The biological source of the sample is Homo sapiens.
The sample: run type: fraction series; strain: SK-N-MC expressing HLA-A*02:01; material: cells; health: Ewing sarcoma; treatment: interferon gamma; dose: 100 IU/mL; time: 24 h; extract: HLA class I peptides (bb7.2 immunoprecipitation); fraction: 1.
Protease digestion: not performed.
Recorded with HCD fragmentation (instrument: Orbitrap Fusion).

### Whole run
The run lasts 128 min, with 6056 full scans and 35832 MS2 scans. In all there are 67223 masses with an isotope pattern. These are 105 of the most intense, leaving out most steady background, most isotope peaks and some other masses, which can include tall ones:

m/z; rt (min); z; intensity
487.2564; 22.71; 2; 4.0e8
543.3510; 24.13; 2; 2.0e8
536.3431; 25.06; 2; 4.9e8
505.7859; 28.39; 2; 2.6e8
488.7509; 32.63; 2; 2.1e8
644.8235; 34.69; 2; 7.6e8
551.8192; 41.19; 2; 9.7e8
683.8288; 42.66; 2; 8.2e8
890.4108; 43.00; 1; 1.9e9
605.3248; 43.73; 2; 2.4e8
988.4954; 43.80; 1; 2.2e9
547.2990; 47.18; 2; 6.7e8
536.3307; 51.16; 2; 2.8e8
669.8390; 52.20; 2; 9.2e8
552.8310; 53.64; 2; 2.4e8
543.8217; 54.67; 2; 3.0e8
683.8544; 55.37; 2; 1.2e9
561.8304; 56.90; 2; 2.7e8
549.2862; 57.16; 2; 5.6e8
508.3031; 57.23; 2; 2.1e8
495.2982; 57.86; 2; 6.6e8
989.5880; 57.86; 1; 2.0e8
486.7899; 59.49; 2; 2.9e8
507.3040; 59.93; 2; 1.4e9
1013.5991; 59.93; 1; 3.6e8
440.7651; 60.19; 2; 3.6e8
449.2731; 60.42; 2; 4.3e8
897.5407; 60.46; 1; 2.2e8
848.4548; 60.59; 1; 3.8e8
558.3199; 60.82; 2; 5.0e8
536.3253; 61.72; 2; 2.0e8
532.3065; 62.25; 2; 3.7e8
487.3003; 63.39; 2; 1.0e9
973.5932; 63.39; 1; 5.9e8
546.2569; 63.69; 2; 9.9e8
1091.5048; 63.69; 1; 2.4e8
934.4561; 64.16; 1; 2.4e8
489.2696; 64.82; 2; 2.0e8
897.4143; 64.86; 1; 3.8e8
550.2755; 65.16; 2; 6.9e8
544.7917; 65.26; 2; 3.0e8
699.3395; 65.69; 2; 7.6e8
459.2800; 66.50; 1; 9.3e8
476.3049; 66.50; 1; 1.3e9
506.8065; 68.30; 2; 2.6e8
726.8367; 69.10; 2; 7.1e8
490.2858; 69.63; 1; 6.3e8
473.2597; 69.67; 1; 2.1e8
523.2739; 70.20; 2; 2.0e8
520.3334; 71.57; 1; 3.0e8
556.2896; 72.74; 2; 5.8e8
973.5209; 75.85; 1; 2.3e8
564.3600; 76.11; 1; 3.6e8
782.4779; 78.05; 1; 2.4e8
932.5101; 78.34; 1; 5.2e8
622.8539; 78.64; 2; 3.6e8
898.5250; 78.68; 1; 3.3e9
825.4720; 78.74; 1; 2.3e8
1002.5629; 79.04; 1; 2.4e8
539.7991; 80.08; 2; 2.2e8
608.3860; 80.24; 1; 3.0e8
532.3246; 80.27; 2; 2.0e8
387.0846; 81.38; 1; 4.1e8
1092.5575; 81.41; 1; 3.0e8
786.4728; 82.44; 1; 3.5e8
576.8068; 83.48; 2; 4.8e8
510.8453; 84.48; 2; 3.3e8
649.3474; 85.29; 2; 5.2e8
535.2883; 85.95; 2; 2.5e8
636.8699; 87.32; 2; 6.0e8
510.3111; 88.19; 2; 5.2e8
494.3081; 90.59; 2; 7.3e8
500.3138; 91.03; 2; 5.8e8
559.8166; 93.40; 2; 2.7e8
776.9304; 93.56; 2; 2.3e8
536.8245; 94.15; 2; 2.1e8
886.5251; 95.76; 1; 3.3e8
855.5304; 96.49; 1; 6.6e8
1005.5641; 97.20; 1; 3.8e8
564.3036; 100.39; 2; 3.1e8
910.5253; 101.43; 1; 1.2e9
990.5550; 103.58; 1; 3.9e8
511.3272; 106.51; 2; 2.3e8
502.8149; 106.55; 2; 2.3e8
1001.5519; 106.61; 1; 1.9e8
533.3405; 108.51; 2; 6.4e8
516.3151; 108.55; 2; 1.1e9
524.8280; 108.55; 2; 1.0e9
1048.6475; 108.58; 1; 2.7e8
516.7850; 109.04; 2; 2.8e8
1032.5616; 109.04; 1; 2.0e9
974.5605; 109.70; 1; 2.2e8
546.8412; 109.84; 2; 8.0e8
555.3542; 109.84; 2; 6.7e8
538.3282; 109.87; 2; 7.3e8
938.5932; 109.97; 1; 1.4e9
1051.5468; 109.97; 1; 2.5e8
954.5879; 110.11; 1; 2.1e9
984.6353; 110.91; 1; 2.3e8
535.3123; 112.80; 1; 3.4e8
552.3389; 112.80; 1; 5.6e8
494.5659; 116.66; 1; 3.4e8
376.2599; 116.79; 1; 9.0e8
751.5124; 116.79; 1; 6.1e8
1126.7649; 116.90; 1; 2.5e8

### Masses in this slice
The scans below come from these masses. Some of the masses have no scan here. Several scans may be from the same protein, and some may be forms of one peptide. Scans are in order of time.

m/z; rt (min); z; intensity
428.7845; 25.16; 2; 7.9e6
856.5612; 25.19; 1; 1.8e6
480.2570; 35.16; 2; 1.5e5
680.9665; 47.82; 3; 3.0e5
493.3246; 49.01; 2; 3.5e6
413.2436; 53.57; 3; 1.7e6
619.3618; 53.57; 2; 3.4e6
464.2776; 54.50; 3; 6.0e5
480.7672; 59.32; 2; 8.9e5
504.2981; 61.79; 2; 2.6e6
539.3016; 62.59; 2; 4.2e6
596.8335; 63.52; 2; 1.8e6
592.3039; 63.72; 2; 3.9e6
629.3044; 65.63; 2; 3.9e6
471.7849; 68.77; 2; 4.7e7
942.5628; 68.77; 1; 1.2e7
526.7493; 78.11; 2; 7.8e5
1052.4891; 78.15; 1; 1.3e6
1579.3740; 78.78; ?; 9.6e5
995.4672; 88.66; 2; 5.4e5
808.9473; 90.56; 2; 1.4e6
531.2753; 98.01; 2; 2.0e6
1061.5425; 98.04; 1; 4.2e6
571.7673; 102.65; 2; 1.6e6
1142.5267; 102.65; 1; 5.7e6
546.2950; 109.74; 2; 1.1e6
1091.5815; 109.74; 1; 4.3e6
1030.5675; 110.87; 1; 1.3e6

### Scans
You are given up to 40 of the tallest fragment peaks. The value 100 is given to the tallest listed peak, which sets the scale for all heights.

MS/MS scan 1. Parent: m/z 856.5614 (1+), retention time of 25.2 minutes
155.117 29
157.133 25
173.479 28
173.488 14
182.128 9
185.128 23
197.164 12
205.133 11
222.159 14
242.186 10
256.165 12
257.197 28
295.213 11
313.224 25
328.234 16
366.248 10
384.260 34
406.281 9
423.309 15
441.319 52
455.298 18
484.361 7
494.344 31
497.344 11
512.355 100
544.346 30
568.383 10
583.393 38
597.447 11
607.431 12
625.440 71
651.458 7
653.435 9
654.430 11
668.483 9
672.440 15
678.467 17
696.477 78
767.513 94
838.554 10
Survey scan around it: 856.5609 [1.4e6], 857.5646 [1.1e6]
Plausible peptides:
1. ALKKALAAA, probability 99%
Ion assignments:
512.355: b5
767.513: b8
696.477: b7
625.440: b6
441.319: b4
384.260: internal KALA
494.344: b5-H2O
544.346: y6
257.197: internal KK
313.224: b3
157.133: a2
185.128: b2
678.467: b7-H2O
328.234: internal KKA
423.309: b4-H2O
672.440: y7
256.165: internal ALA
607.431: b6-H2O
597.447: a6
242.186: internal LK
838.554: parent-H2O
668.483: a7
484.361: a5

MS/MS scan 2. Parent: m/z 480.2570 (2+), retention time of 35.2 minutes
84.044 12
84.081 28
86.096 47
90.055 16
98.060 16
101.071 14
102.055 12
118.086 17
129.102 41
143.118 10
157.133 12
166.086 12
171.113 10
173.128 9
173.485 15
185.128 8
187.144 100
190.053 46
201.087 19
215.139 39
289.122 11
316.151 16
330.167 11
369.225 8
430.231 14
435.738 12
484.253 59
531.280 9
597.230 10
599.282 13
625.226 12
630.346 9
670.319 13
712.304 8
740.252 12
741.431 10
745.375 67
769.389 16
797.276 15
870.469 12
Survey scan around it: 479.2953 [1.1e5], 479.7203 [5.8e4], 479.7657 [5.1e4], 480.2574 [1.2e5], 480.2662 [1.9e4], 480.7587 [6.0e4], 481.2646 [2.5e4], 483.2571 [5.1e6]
Plausible peptides:
1. TLDVKSPEA, probability 99%
Ion assignments:
187.144: a2
745.375: y7
86.096: imm(L/I)
215.139: b2
84.081: imm(K-NH3)
201.087: y2-H2O
316.151: y3
90.055: y1
430.231: internal DVKS
84.044: imm(E-H2O)
102.055: imm(E)
435.738: b8++
870.469: b8
330.167: b3
630.346: y6
531.280: y5

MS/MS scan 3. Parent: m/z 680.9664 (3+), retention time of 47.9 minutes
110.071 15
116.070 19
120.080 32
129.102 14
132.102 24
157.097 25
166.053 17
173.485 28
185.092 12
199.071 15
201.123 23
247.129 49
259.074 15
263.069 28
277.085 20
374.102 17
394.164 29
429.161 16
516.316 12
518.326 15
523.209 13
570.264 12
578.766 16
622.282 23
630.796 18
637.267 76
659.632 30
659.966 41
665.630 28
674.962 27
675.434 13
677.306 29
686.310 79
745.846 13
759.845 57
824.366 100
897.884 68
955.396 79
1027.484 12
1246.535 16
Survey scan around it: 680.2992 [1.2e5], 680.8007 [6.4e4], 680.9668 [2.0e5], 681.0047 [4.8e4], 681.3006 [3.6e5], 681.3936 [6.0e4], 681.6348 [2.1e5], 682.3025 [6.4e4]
Plausible peptides:
1. SPEDKRAGGEESQFEM[Oxidation]DI, probability 99%
Ion assignments:
824.366: b15++
955.396: b17++
686.310: b13++
897.884: b16++
759.845: b14++
247.129: y2
659.966: parent-CH4SO+++ 13C
120.080: imm(F)
659.632: parent-CH4SO+++
394.164: y3
677.306: b13-H2O++
263.069: internal M[Oxidation]D
674.962: parent-H2O+++
157.097: a2
132.102: y1
622.282: b12++
277.085: internal EM[Oxidation]
429.161: b4
578.766: b11++
259.074: internal EM[Oxidation]-H2O
523.209: y4
185.092: b2
1027.484: b10

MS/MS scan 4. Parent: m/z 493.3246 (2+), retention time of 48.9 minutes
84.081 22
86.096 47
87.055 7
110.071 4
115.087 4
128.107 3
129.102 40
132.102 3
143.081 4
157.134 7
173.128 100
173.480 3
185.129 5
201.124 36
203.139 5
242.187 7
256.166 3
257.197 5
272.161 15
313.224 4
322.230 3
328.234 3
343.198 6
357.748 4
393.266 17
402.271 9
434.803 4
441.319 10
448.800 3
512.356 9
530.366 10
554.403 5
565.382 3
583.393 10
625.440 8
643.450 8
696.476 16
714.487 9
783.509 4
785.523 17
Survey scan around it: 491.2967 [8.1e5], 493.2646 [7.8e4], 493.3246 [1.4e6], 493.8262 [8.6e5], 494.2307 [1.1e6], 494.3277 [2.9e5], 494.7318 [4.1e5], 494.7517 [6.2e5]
Plausible peptides:
1. SLAALKKALA, probability 99%
Ion assignments:
173.128: a2
86.096: imm(L/I)
201.124: b2
84.081: imm(K-NH3)
393.266: y8++
785.523: y8
272.161: b3
441.319: internal ALKK
530.366: y5
402.271: y4
714.487: y7
643.450: y6
242.187: internal LK
343.198: b4
257.197: internal KK
203.139: y2
185.129: y2-H2O
357.748: y7++
313.224: internal ALK
115.087: internal AA-CO
143.081: internal AA
783.509: b8
328.234: internal KKA
448.800: b9++
256.166: y3-H2O
322.230: y6++

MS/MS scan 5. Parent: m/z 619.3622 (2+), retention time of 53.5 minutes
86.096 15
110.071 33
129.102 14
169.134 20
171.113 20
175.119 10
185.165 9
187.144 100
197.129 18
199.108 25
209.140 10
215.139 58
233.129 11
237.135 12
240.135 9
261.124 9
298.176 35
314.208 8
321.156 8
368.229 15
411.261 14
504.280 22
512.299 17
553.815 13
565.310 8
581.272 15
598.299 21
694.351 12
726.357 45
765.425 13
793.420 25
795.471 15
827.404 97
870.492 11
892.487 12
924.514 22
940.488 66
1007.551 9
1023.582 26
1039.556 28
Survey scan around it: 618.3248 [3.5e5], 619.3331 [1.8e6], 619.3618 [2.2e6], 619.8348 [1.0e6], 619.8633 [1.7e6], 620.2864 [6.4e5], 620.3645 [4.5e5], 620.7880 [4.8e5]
Plausible peptides:
1. TLVEKEGIHVL, probability 99%
Ion assignments:
187.144: a2
215.139: b2
110.071: imm(H)
1023.582: y9
504.280: b9++
924.514: y8
171.113: internal GI
197.129: b2-H2O
512.299: y9++
795.471: y7
368.229: y3
86.096: imm(L/I)
553.815: b10++
237.135: internal HV
870.492: b8
209.140: internal HV-CO
1007.551: b9
314.208: b3

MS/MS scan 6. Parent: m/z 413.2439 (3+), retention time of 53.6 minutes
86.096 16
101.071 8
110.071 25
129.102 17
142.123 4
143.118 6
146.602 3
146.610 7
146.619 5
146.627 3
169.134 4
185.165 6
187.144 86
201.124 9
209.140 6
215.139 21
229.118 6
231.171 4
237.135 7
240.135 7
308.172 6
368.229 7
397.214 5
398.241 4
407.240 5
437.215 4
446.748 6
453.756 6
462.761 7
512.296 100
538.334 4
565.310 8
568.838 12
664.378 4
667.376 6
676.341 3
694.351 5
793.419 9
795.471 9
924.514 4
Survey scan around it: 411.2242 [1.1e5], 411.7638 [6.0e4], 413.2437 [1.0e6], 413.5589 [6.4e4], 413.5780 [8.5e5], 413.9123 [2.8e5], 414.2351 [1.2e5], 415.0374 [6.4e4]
The same neutral mass as scan 5, in a different charge state and at about the same time. Shared peaks include that scan's b2, y3, y7, y8 and y9++.
Plausible peptides:
1. TLVEKEGIHVL, probability 99%
Ion assignments:
512.296: y9++
187.144: a2
110.071: imm(H)
215.139: b2
86.096: imm(L/I)
568.838: y10++
201.124: internal VE-CO
795.471: y7
462.761: y8++
237.135: internal HV
368.229: y3
308.172: internal GIH
453.756: y8-H2O++
209.140: internal HV-CO
667.376: y6
229.118: internal VE
407.240: parent-H2O+++
924.514: y8
398.241: y7++
231.171: y2
437.215: internal EGIH
538.334: y5

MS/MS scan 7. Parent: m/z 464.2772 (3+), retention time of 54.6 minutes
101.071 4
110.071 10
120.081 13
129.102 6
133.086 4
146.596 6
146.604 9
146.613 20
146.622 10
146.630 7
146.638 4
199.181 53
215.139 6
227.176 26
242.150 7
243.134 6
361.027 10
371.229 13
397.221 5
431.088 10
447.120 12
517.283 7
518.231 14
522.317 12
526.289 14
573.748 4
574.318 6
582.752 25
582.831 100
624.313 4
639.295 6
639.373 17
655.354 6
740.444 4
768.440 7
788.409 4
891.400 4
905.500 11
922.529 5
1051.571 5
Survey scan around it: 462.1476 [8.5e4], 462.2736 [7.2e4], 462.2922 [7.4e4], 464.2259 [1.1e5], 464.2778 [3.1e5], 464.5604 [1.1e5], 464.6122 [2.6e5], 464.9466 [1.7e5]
Plausible peptides:
1. LLLEQQRIHQL, probability 99%
Ion assignments:
582.831: y9++
199.181: a2
227.176: b2
639.373: y10++
526.289: y8++
905.500: y7-NH3
110.071: imm(H)
242.150: y2-H2O
517.283: y8-H2O++
243.134: y2-NH3
574.318: y9-NH3++
922.529: y7
397.221: y3
1051.571: y8
101.071: imm(Q)

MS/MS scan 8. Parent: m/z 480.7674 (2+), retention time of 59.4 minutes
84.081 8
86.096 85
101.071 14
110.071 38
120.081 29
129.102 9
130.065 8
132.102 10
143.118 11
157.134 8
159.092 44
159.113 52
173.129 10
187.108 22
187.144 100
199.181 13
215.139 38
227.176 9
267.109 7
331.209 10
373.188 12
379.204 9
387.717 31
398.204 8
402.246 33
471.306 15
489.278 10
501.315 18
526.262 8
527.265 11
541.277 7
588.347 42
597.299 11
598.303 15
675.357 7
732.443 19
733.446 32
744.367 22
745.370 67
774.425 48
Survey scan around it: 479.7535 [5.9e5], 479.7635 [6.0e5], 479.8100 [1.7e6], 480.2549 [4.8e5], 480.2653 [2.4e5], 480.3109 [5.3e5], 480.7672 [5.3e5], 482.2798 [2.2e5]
Plausible peptides:
1. SVWSVAGRV, probability 99%
Ion assignments:
159.113: a2
774.425: y7
159.092: imm(W)
588.347: y6
402.246: y4
387.717: y7++
187.108: b2
501.315: y5
373.188: b3
331.209: y3
379.204: y7-NH3++
541.277: b5-H2O
Probably co-isolated: TLFAGAHEL, 2+, precursor 479.75. Ions: y1 132.102, b2 215.139, y3 398.204, y5 526.262, y6 597.299, y7 744.367

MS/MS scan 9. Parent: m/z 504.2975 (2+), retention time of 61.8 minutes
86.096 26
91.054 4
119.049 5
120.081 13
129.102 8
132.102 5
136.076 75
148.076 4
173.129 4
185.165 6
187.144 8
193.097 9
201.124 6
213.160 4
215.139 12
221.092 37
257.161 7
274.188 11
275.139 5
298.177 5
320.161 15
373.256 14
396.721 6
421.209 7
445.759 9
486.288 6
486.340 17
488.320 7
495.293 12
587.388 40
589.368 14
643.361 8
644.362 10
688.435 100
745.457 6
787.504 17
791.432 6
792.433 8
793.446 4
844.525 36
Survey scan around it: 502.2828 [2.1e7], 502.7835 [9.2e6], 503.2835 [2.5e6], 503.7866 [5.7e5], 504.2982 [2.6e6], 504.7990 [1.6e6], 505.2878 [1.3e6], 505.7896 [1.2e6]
Plausible peptides:
1. YGVTTIVRV, probability 60%
2. YGVTTLVRV, probability 40%
The I/L forms fit the peaks equally well.
Ion assignments under the best match:
688.435: y6
136.076: imm(Y)
587.388: y5
221.092: b2
844.525: y8
86.096: imm(L/I)
486.340: y4
787.504: y7
320.161: b3
373.256: y3
495.293: parent-H2O++
215.139: internal TI
274.188: y2
193.097: a2
445.759: b8++
187.144: internal TI-CO
421.209: b4
257.161: y2-NH3
185.165: internal IV-CO
201.124: internal VT
213.160: internal IV
173.129: internal VT-CO

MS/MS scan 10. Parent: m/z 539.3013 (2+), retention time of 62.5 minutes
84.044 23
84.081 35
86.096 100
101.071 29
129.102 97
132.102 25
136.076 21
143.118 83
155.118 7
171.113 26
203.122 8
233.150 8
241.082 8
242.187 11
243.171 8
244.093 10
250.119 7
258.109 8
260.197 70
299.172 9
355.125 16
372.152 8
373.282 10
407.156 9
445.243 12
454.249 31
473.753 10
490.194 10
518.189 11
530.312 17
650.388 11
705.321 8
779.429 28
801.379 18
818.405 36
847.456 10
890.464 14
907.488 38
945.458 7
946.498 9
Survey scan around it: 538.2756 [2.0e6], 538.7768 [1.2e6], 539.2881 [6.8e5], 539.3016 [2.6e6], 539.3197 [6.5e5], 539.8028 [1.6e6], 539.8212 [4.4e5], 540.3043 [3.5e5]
Plausible peptides:
1. GLQENYIKI, probability 99%
Ion assignments:
86.096: imm(L/I)
143.118: a2
260.197: y2
907.488: y7
818.405: b7
84.081: imm(K-NH3)
454.249: y7++
101.071: imm(Q)
779.429: y6
171.113: b2
132.102: y1
84.044: imm(E-H2O)
136.076: imm(Y)
801.379: b7-NH3
890.464: y7-NH3
445.243: y7-H2O++
242.187: y2-H2O
650.388: y5
473.753: b8++
244.093: internal EN
373.282: y3
946.498: b8
407.156: internal ENY
299.172: b3
705.321: b6
243.171: y2-NH3
372.152: internal QEN
258.109: internal QE

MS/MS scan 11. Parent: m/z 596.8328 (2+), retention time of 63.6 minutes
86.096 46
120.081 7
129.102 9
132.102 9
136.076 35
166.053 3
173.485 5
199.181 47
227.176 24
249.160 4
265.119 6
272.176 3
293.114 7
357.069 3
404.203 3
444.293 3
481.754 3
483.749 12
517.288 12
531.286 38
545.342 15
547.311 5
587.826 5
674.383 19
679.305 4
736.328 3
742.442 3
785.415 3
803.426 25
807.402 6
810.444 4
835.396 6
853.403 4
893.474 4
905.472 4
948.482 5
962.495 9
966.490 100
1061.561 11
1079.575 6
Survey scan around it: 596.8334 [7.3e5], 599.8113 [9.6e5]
Plausible peptides:
1. LIYEETRGVL, probability 99%
Ion assignments:
966.490: y8
199.181: a2
86.096: imm(L/I)
531.286: b9++
136.076: imm(Y)
803.426: y7
227.176: b2
674.383: y6
545.342: y5
483.749: y8++
1061.561: b9
962.495: b8
132.102: y1
293.114: internal YE
265.119: internal YE-CO
1079.575: y9
587.826: parent-H2O++
948.482: y8-H2O
905.472: b7
481.754: b8++
444.293: y4
785.415: y7-H2O

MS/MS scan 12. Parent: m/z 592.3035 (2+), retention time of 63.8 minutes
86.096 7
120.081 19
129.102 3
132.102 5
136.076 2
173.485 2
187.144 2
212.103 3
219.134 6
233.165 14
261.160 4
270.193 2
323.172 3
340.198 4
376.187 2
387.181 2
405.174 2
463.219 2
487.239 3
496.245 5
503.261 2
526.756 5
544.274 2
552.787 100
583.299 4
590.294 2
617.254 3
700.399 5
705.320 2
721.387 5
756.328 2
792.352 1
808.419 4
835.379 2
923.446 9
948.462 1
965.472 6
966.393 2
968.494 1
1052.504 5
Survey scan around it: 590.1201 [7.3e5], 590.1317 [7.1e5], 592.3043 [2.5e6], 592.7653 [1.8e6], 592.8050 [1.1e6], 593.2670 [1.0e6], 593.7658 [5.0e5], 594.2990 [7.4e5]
Plausible peptides:
1. FLDSPNKYSL, probability 99%
Ion assignments:
120.081: imm(F)
233.165: a2
923.446: y8
86.096: imm(L/I)
219.134: y2
965.472: b8
1052.504: b9
132.102: y1
721.387: y6
526.756: b9++
340.198: internal PNK
583.299: parent-H2O++
261.160: b2
808.419: y7
376.187: b3
136.076: imm(Y)
590.294: internal PNKYS
463.219: b4
503.261: internal PNKY

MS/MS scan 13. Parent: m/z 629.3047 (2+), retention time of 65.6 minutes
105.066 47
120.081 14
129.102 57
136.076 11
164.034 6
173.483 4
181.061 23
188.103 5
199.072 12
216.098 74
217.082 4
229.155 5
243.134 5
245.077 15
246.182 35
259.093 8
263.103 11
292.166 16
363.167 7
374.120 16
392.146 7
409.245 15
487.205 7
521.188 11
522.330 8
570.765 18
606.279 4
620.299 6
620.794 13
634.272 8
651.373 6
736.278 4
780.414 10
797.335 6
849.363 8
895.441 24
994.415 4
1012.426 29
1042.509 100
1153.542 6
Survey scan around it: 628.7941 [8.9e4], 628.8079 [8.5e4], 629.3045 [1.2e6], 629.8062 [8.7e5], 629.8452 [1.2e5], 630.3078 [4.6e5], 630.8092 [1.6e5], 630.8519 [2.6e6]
Plausible peptides:
1. SQFDEELYKV, probability 99%
Ion assignments:
1042.509: y8
216.098: b2
246.182: y2
1012.426: b8
895.441: y7
570.765: b9++
292.166: internal YK
374.120: internal DEE
409.245: y3
245.077: internal DE
120.081: imm(F)
620.794: parent-NH3++
199.072: b2-NH3
263.103: internal FD
136.076: imm(Y)
521.188: internal FDEE
780.414: y6
522.330: y4
259.093: internal EE
849.363: b7
392.146: internal FDE
363.167: b3
487.205: internal DEEL
1153.542: y9-NH3
620.299: parent-H2O++
651.373: y5
229.155: y2-NH3
243.134: internal EL
188.103: a2
736.278: b6
994.415: b8-H2O
217.082: internal DE-CO

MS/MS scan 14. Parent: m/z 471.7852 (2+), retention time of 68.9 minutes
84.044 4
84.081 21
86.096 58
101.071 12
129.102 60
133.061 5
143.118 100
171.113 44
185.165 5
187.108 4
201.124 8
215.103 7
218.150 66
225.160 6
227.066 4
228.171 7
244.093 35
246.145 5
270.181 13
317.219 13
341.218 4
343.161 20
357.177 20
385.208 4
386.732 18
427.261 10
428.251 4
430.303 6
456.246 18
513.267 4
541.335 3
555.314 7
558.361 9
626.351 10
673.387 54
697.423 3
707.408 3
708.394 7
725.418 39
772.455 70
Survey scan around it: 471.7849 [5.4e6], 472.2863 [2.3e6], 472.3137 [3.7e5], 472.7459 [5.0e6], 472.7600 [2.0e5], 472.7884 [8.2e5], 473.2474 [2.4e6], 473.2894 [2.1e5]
Plausible peptides:
1. GLVDQLVKA, probability 99%
Ion assignments:
143.118: a2
772.455: y7
218.150: y2
86.096: imm(L/I)
673.387: y6
171.113: b2
725.418: b7
244.093: internal DQ
84.081: imm(K-NH3)
343.161: internal VDQ
357.177: internal DQL
386.732: y7++
456.246: internal LVDQ
317.219: y3
270.181: b3
101.071: imm(Q)
626.351: b6
427.261: b8++
558.361: y5
201.124: y2-NH3
708.394: b7-NH3
215.103: internal VD
228.171: internal VK
430.303: y4
187.108: internal VD-CO
84.044: imm(Q-NH3)
341.218: internal QLV
513.267: b5
385.208: b4
697.423: a7
541.335: y5-NH3
707.408: b7-H2O

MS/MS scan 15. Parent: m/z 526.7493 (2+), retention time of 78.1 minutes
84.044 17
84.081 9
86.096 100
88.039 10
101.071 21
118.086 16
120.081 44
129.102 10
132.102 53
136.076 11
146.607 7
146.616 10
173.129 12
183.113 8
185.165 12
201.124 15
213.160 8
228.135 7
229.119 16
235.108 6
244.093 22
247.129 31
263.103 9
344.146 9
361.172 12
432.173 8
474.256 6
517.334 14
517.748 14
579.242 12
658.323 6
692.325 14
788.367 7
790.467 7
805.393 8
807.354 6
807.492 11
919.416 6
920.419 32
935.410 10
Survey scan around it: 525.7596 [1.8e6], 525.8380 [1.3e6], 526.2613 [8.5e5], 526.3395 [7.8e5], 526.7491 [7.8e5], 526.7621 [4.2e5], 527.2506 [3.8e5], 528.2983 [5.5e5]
Plausible peptides:
1. STQDFLDQV, probability 95%
Ion assignments:
86.096: imm(L/I)
120.081: imm(F)
244.093: internal QD
101.071: imm(Q)
84.044: imm(Q-NH3)
229.119: y2-NH3
118.086: y1
692.325: b6
517.748: parent-H2O++
579.242: b5
361.172: y3
935.410: b8
88.039: imm(D)
263.103: internal DF
344.146: y3-NH3
432.173: b4
228.135: y2-H2O
807.354: b7
474.256: y4
235.108: internal DF-CO

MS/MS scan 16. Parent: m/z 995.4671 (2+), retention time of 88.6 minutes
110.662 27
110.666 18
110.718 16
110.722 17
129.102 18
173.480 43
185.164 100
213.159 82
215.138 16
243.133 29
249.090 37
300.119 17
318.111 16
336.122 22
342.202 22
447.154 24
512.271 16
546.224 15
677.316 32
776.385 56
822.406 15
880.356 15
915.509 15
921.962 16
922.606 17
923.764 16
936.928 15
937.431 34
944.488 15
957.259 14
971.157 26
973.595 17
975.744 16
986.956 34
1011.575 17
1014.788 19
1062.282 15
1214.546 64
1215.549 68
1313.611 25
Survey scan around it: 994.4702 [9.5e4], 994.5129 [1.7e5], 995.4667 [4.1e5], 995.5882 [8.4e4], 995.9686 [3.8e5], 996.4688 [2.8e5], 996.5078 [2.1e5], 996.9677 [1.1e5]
Plausible peptides: not identified

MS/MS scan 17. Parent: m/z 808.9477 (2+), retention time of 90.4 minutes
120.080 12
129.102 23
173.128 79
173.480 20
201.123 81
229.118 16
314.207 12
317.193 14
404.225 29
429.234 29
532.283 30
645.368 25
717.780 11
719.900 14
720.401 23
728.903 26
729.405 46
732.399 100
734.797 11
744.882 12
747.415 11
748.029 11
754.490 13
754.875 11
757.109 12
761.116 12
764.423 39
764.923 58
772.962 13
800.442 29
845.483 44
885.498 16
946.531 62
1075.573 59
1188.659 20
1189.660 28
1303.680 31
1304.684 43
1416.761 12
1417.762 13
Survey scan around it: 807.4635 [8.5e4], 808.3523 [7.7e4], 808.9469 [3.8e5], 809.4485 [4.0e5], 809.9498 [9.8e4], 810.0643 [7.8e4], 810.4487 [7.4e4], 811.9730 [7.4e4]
Plausible peptides:
1. SLLDLETLSLQSRAA, probability 99%
Ion assignments:
732.399: y7
201.123: b2
173.128: a2
946.531: y9
1075.573: y10
764.923: b14++ 13C
729.405: b13++ 13C
845.483: y8
1304.684: y12 13C
764.423: b14++
1303.680: y12
532.283: y5
429.234: b4
404.225: y4
1189.660: y11 13C
728.903: b13++
645.368: y6
720.401: b13-H2O++ 13C
1188.659: y11
885.498: b8
229.118: internal LD
317.193: y3
719.900: b13-H2O++
1417.762: y13 13C
314.207: b3
1416.761: y13

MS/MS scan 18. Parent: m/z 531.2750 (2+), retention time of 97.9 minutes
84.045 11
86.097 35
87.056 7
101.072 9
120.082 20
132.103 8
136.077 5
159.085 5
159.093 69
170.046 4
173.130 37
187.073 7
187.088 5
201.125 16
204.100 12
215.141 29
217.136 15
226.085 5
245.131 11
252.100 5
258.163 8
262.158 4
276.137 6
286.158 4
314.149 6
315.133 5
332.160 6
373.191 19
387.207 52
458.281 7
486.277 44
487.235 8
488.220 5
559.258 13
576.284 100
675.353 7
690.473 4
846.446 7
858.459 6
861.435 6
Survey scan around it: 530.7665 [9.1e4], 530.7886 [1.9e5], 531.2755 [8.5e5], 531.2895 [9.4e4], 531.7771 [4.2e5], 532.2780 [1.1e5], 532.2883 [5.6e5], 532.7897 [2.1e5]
Plausible peptides:
1. SLWVPFQNA, probability 99%
Ion assignments:
576.284: y5
159.093: imm(W)
387.207: b3
486.277: b4
173.130: a2
86.097: imm(L/I)
120.082: imm(F)
373.191: internal PFQ
201.125: b2
217.136: internal PF-CO
559.258: y5-NH3
204.100: y2
84.045: imm(Q-NH3)
245.131: internal PF
101.072: imm(Q)
487.235: internal PFQN
258.163: internal WV-CO
187.073: y2-NH3
675.353: y6
458.281: a4
87.056: imm(N)
858.459: b7
861.435: y7
314.149: y3-H2O
332.160: y3
276.137: internal FQ
315.133: y3-NH3
286.158: internal WV

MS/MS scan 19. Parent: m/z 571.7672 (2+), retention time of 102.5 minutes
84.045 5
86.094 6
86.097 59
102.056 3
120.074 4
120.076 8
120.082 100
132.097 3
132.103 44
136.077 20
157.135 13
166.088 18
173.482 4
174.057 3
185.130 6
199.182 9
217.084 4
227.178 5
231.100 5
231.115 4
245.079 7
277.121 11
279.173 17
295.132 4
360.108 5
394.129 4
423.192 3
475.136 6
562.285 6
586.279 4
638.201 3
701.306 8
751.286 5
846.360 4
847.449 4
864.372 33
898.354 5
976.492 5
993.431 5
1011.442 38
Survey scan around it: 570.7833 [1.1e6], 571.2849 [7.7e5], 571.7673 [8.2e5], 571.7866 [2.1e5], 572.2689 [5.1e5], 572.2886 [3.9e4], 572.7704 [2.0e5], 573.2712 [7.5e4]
Plausible peptides:
1. LLDEDDYFL, probability 99%
Ion assignments:
120.082: imm(F)
86.097: imm(L/I)
132.103: y1
1011.442: b8
864.372: b7
136.077: imm(Y)
279.173: y2
199.182: a2
701.306: b6
245.079: internal DE
475.136: internal DEDD
84.045: imm(E-H2O)
360.108: internal DED
227.178: b2
898.354: y7-H2O
993.431: b8-H2O
217.084: internal DE-CO
846.360: b7-H2O
394.129: internal DDY
586.279: b5
102.056: imm(E)

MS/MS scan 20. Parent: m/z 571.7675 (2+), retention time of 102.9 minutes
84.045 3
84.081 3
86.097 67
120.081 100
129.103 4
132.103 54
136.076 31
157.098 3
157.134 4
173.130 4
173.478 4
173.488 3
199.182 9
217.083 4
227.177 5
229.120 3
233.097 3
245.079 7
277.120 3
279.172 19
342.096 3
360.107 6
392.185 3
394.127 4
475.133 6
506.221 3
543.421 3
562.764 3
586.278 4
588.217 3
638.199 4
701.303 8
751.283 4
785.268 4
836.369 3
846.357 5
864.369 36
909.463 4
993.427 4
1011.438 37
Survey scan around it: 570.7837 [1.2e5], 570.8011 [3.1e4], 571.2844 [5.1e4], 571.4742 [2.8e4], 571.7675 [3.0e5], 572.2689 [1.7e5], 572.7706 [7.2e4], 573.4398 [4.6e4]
Same precursor as scan 19 and at about the same time. Shared peaks include that scan's b2, b5, b6, b7, b8, y1 and y2.
Plausible peptides:
1. LLDEDDYFL, probability 95%
Ion assignments:
120.081: imm(F)
86.097: imm(L/I)
132.103: y1
1011.438: b8
864.369: b7
136.076: imm(Y)
279.172: y2
199.182: a2
701.303: b6
245.079: internal DE
475.133: internal DEDD
360.107: internal DED
227.177: b2
846.357: b7-H2O
993.427: b8-H2O
217.083: internal DE-CO
586.278: b5
394.127: internal DDY
342.096: internal DED-H2O
229.120: internal LD
84.045: imm(E-H2O)
836.369: a7
562.764: parent-H2O++

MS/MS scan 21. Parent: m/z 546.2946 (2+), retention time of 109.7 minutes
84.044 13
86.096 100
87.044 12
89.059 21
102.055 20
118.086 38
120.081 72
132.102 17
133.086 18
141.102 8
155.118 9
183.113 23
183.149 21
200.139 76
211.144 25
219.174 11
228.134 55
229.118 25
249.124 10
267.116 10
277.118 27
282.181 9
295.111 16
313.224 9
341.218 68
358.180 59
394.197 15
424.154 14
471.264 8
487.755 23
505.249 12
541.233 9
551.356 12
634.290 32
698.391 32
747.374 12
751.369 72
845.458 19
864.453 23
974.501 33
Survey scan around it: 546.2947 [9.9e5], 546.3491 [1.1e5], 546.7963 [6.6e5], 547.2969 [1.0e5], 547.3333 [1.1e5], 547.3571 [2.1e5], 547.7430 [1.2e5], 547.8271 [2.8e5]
Plausible peptides:
1. NLLPIM[Oxidation]FEV, probability 99%
Ion assignments:
86.096: imm(L/I)
200.139: a2
120.081: imm(F)
751.369: y6
341.218: b3
358.180: internal PIM[Oxidation]
228.134: b2
118.086: y1
974.501: b8
634.290: internal PIM[Oxidation]FE
698.391: b6
277.118: internal FE
229.118: y2-H2O
211.144: internal LP
864.453: y7
183.149: internal LP-CO
102.055: imm(E)
845.458: b7
295.111: internal M[Oxidation]F
394.197: y3
424.154: internal M[Oxidation]FE
84.044: imm(E-H2O)
551.356: b5
505.249: internal PIM[Oxidation]F
249.124: internal FE-CO
267.116: internal M[Oxidation]F-CO
313.224: a3
541.233: y4
471.264: internal LPIM[Oxidation]

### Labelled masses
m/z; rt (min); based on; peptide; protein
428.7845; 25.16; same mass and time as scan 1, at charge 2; ALKKALAAA; H1-4 (or a close relative)
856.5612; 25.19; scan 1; ALKKALAAA; H1-4 (or a close relative)
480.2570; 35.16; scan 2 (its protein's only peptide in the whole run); TLDVKSPEA; NEFH (rests on one peptide)
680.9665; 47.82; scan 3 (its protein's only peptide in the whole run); SPEDKRAGGEESQFEM[Oxidation]DI; EIF4EBP1 (rests on one peptide)
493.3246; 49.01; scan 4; SLAALKKALA; H1-4 (or a close relative)
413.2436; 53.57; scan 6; TLVEKEGIHVL; PTP4A1
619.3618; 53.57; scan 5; TLVEKEGIHVL; PTP4A1
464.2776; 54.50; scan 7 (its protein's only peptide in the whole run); LLLEQQRIHQL; HDAC4 (rests on one peptide)
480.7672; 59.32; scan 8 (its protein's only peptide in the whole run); SVWSVAGRV; QTRT2 (rests on one peptide)
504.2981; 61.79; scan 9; YGVTTIVRV (I or L uncertain); PTP4A1 (or a close relative)
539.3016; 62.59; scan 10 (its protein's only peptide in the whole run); GLQENYIKI; NUB1 (rests on one peptide)
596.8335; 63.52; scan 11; LIYEETRGVL; H4C1
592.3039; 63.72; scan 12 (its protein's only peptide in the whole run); FLDSPNKYSL; BCOR (rests on one peptide)
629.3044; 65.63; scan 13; SQFDEELYKV; SARS1
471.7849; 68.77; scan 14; GLVDQLVKA; SARS1
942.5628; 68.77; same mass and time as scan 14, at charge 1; GLVDQLVKA; SARS1
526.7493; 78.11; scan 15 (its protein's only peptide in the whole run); STQDFLDQV; ZNF148 (rests on one peptide)
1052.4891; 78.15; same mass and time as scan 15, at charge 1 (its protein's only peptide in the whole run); STQDFLDQV; ZNF148 (rests on one peptide)
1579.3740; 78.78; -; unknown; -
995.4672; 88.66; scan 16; unknown; -
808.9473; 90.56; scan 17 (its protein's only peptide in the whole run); SLLDLETLSLQSRAA; PROSER3 (rests on one peptide)
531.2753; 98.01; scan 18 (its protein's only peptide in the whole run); SLWVPFQNA; HAPSTR1 (rests on one peptide)
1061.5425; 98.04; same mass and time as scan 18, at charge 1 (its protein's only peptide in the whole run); SLWVPFQNA; HAPSTR1 (rests on one peptide)
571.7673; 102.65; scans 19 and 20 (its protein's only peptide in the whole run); LLDEDDYFL; ZMYM4 (rests on one peptide)
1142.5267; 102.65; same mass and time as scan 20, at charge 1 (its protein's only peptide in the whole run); LLDEDDYFL; ZMYM4 (rests on one peptide)
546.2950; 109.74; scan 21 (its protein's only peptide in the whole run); NLLPIM[Oxidation]FEV; ABCB7 (rests on one peptide)
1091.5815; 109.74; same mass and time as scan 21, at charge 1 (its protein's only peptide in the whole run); NLLPIM[Oxidation]FEV; ABCB7 (rests on one peptide)
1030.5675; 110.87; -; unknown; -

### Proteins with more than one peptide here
- Scans 1 and 4: 2 peptides of Histone H1.4 (H1-4, P10412). These scans cover residues 58-69 of its 219 residues. Each could also come from a close relative.
- Scans 5, 6 and 9: 2 peptides of Protein tyrosine phosphatase type IVA 1 (PTP4A1, Q93096). These scans cover residues 40-48 and 56-66 of its 173 residues. 1 of the peptides could also come from a close relative.
- Scans 13 and 14: 2 peptides of Serine--tRNA ligase, cytoplasmic (SARS1, P49591). These scans cover residues 31-39 and 241-250 of its 514 residues.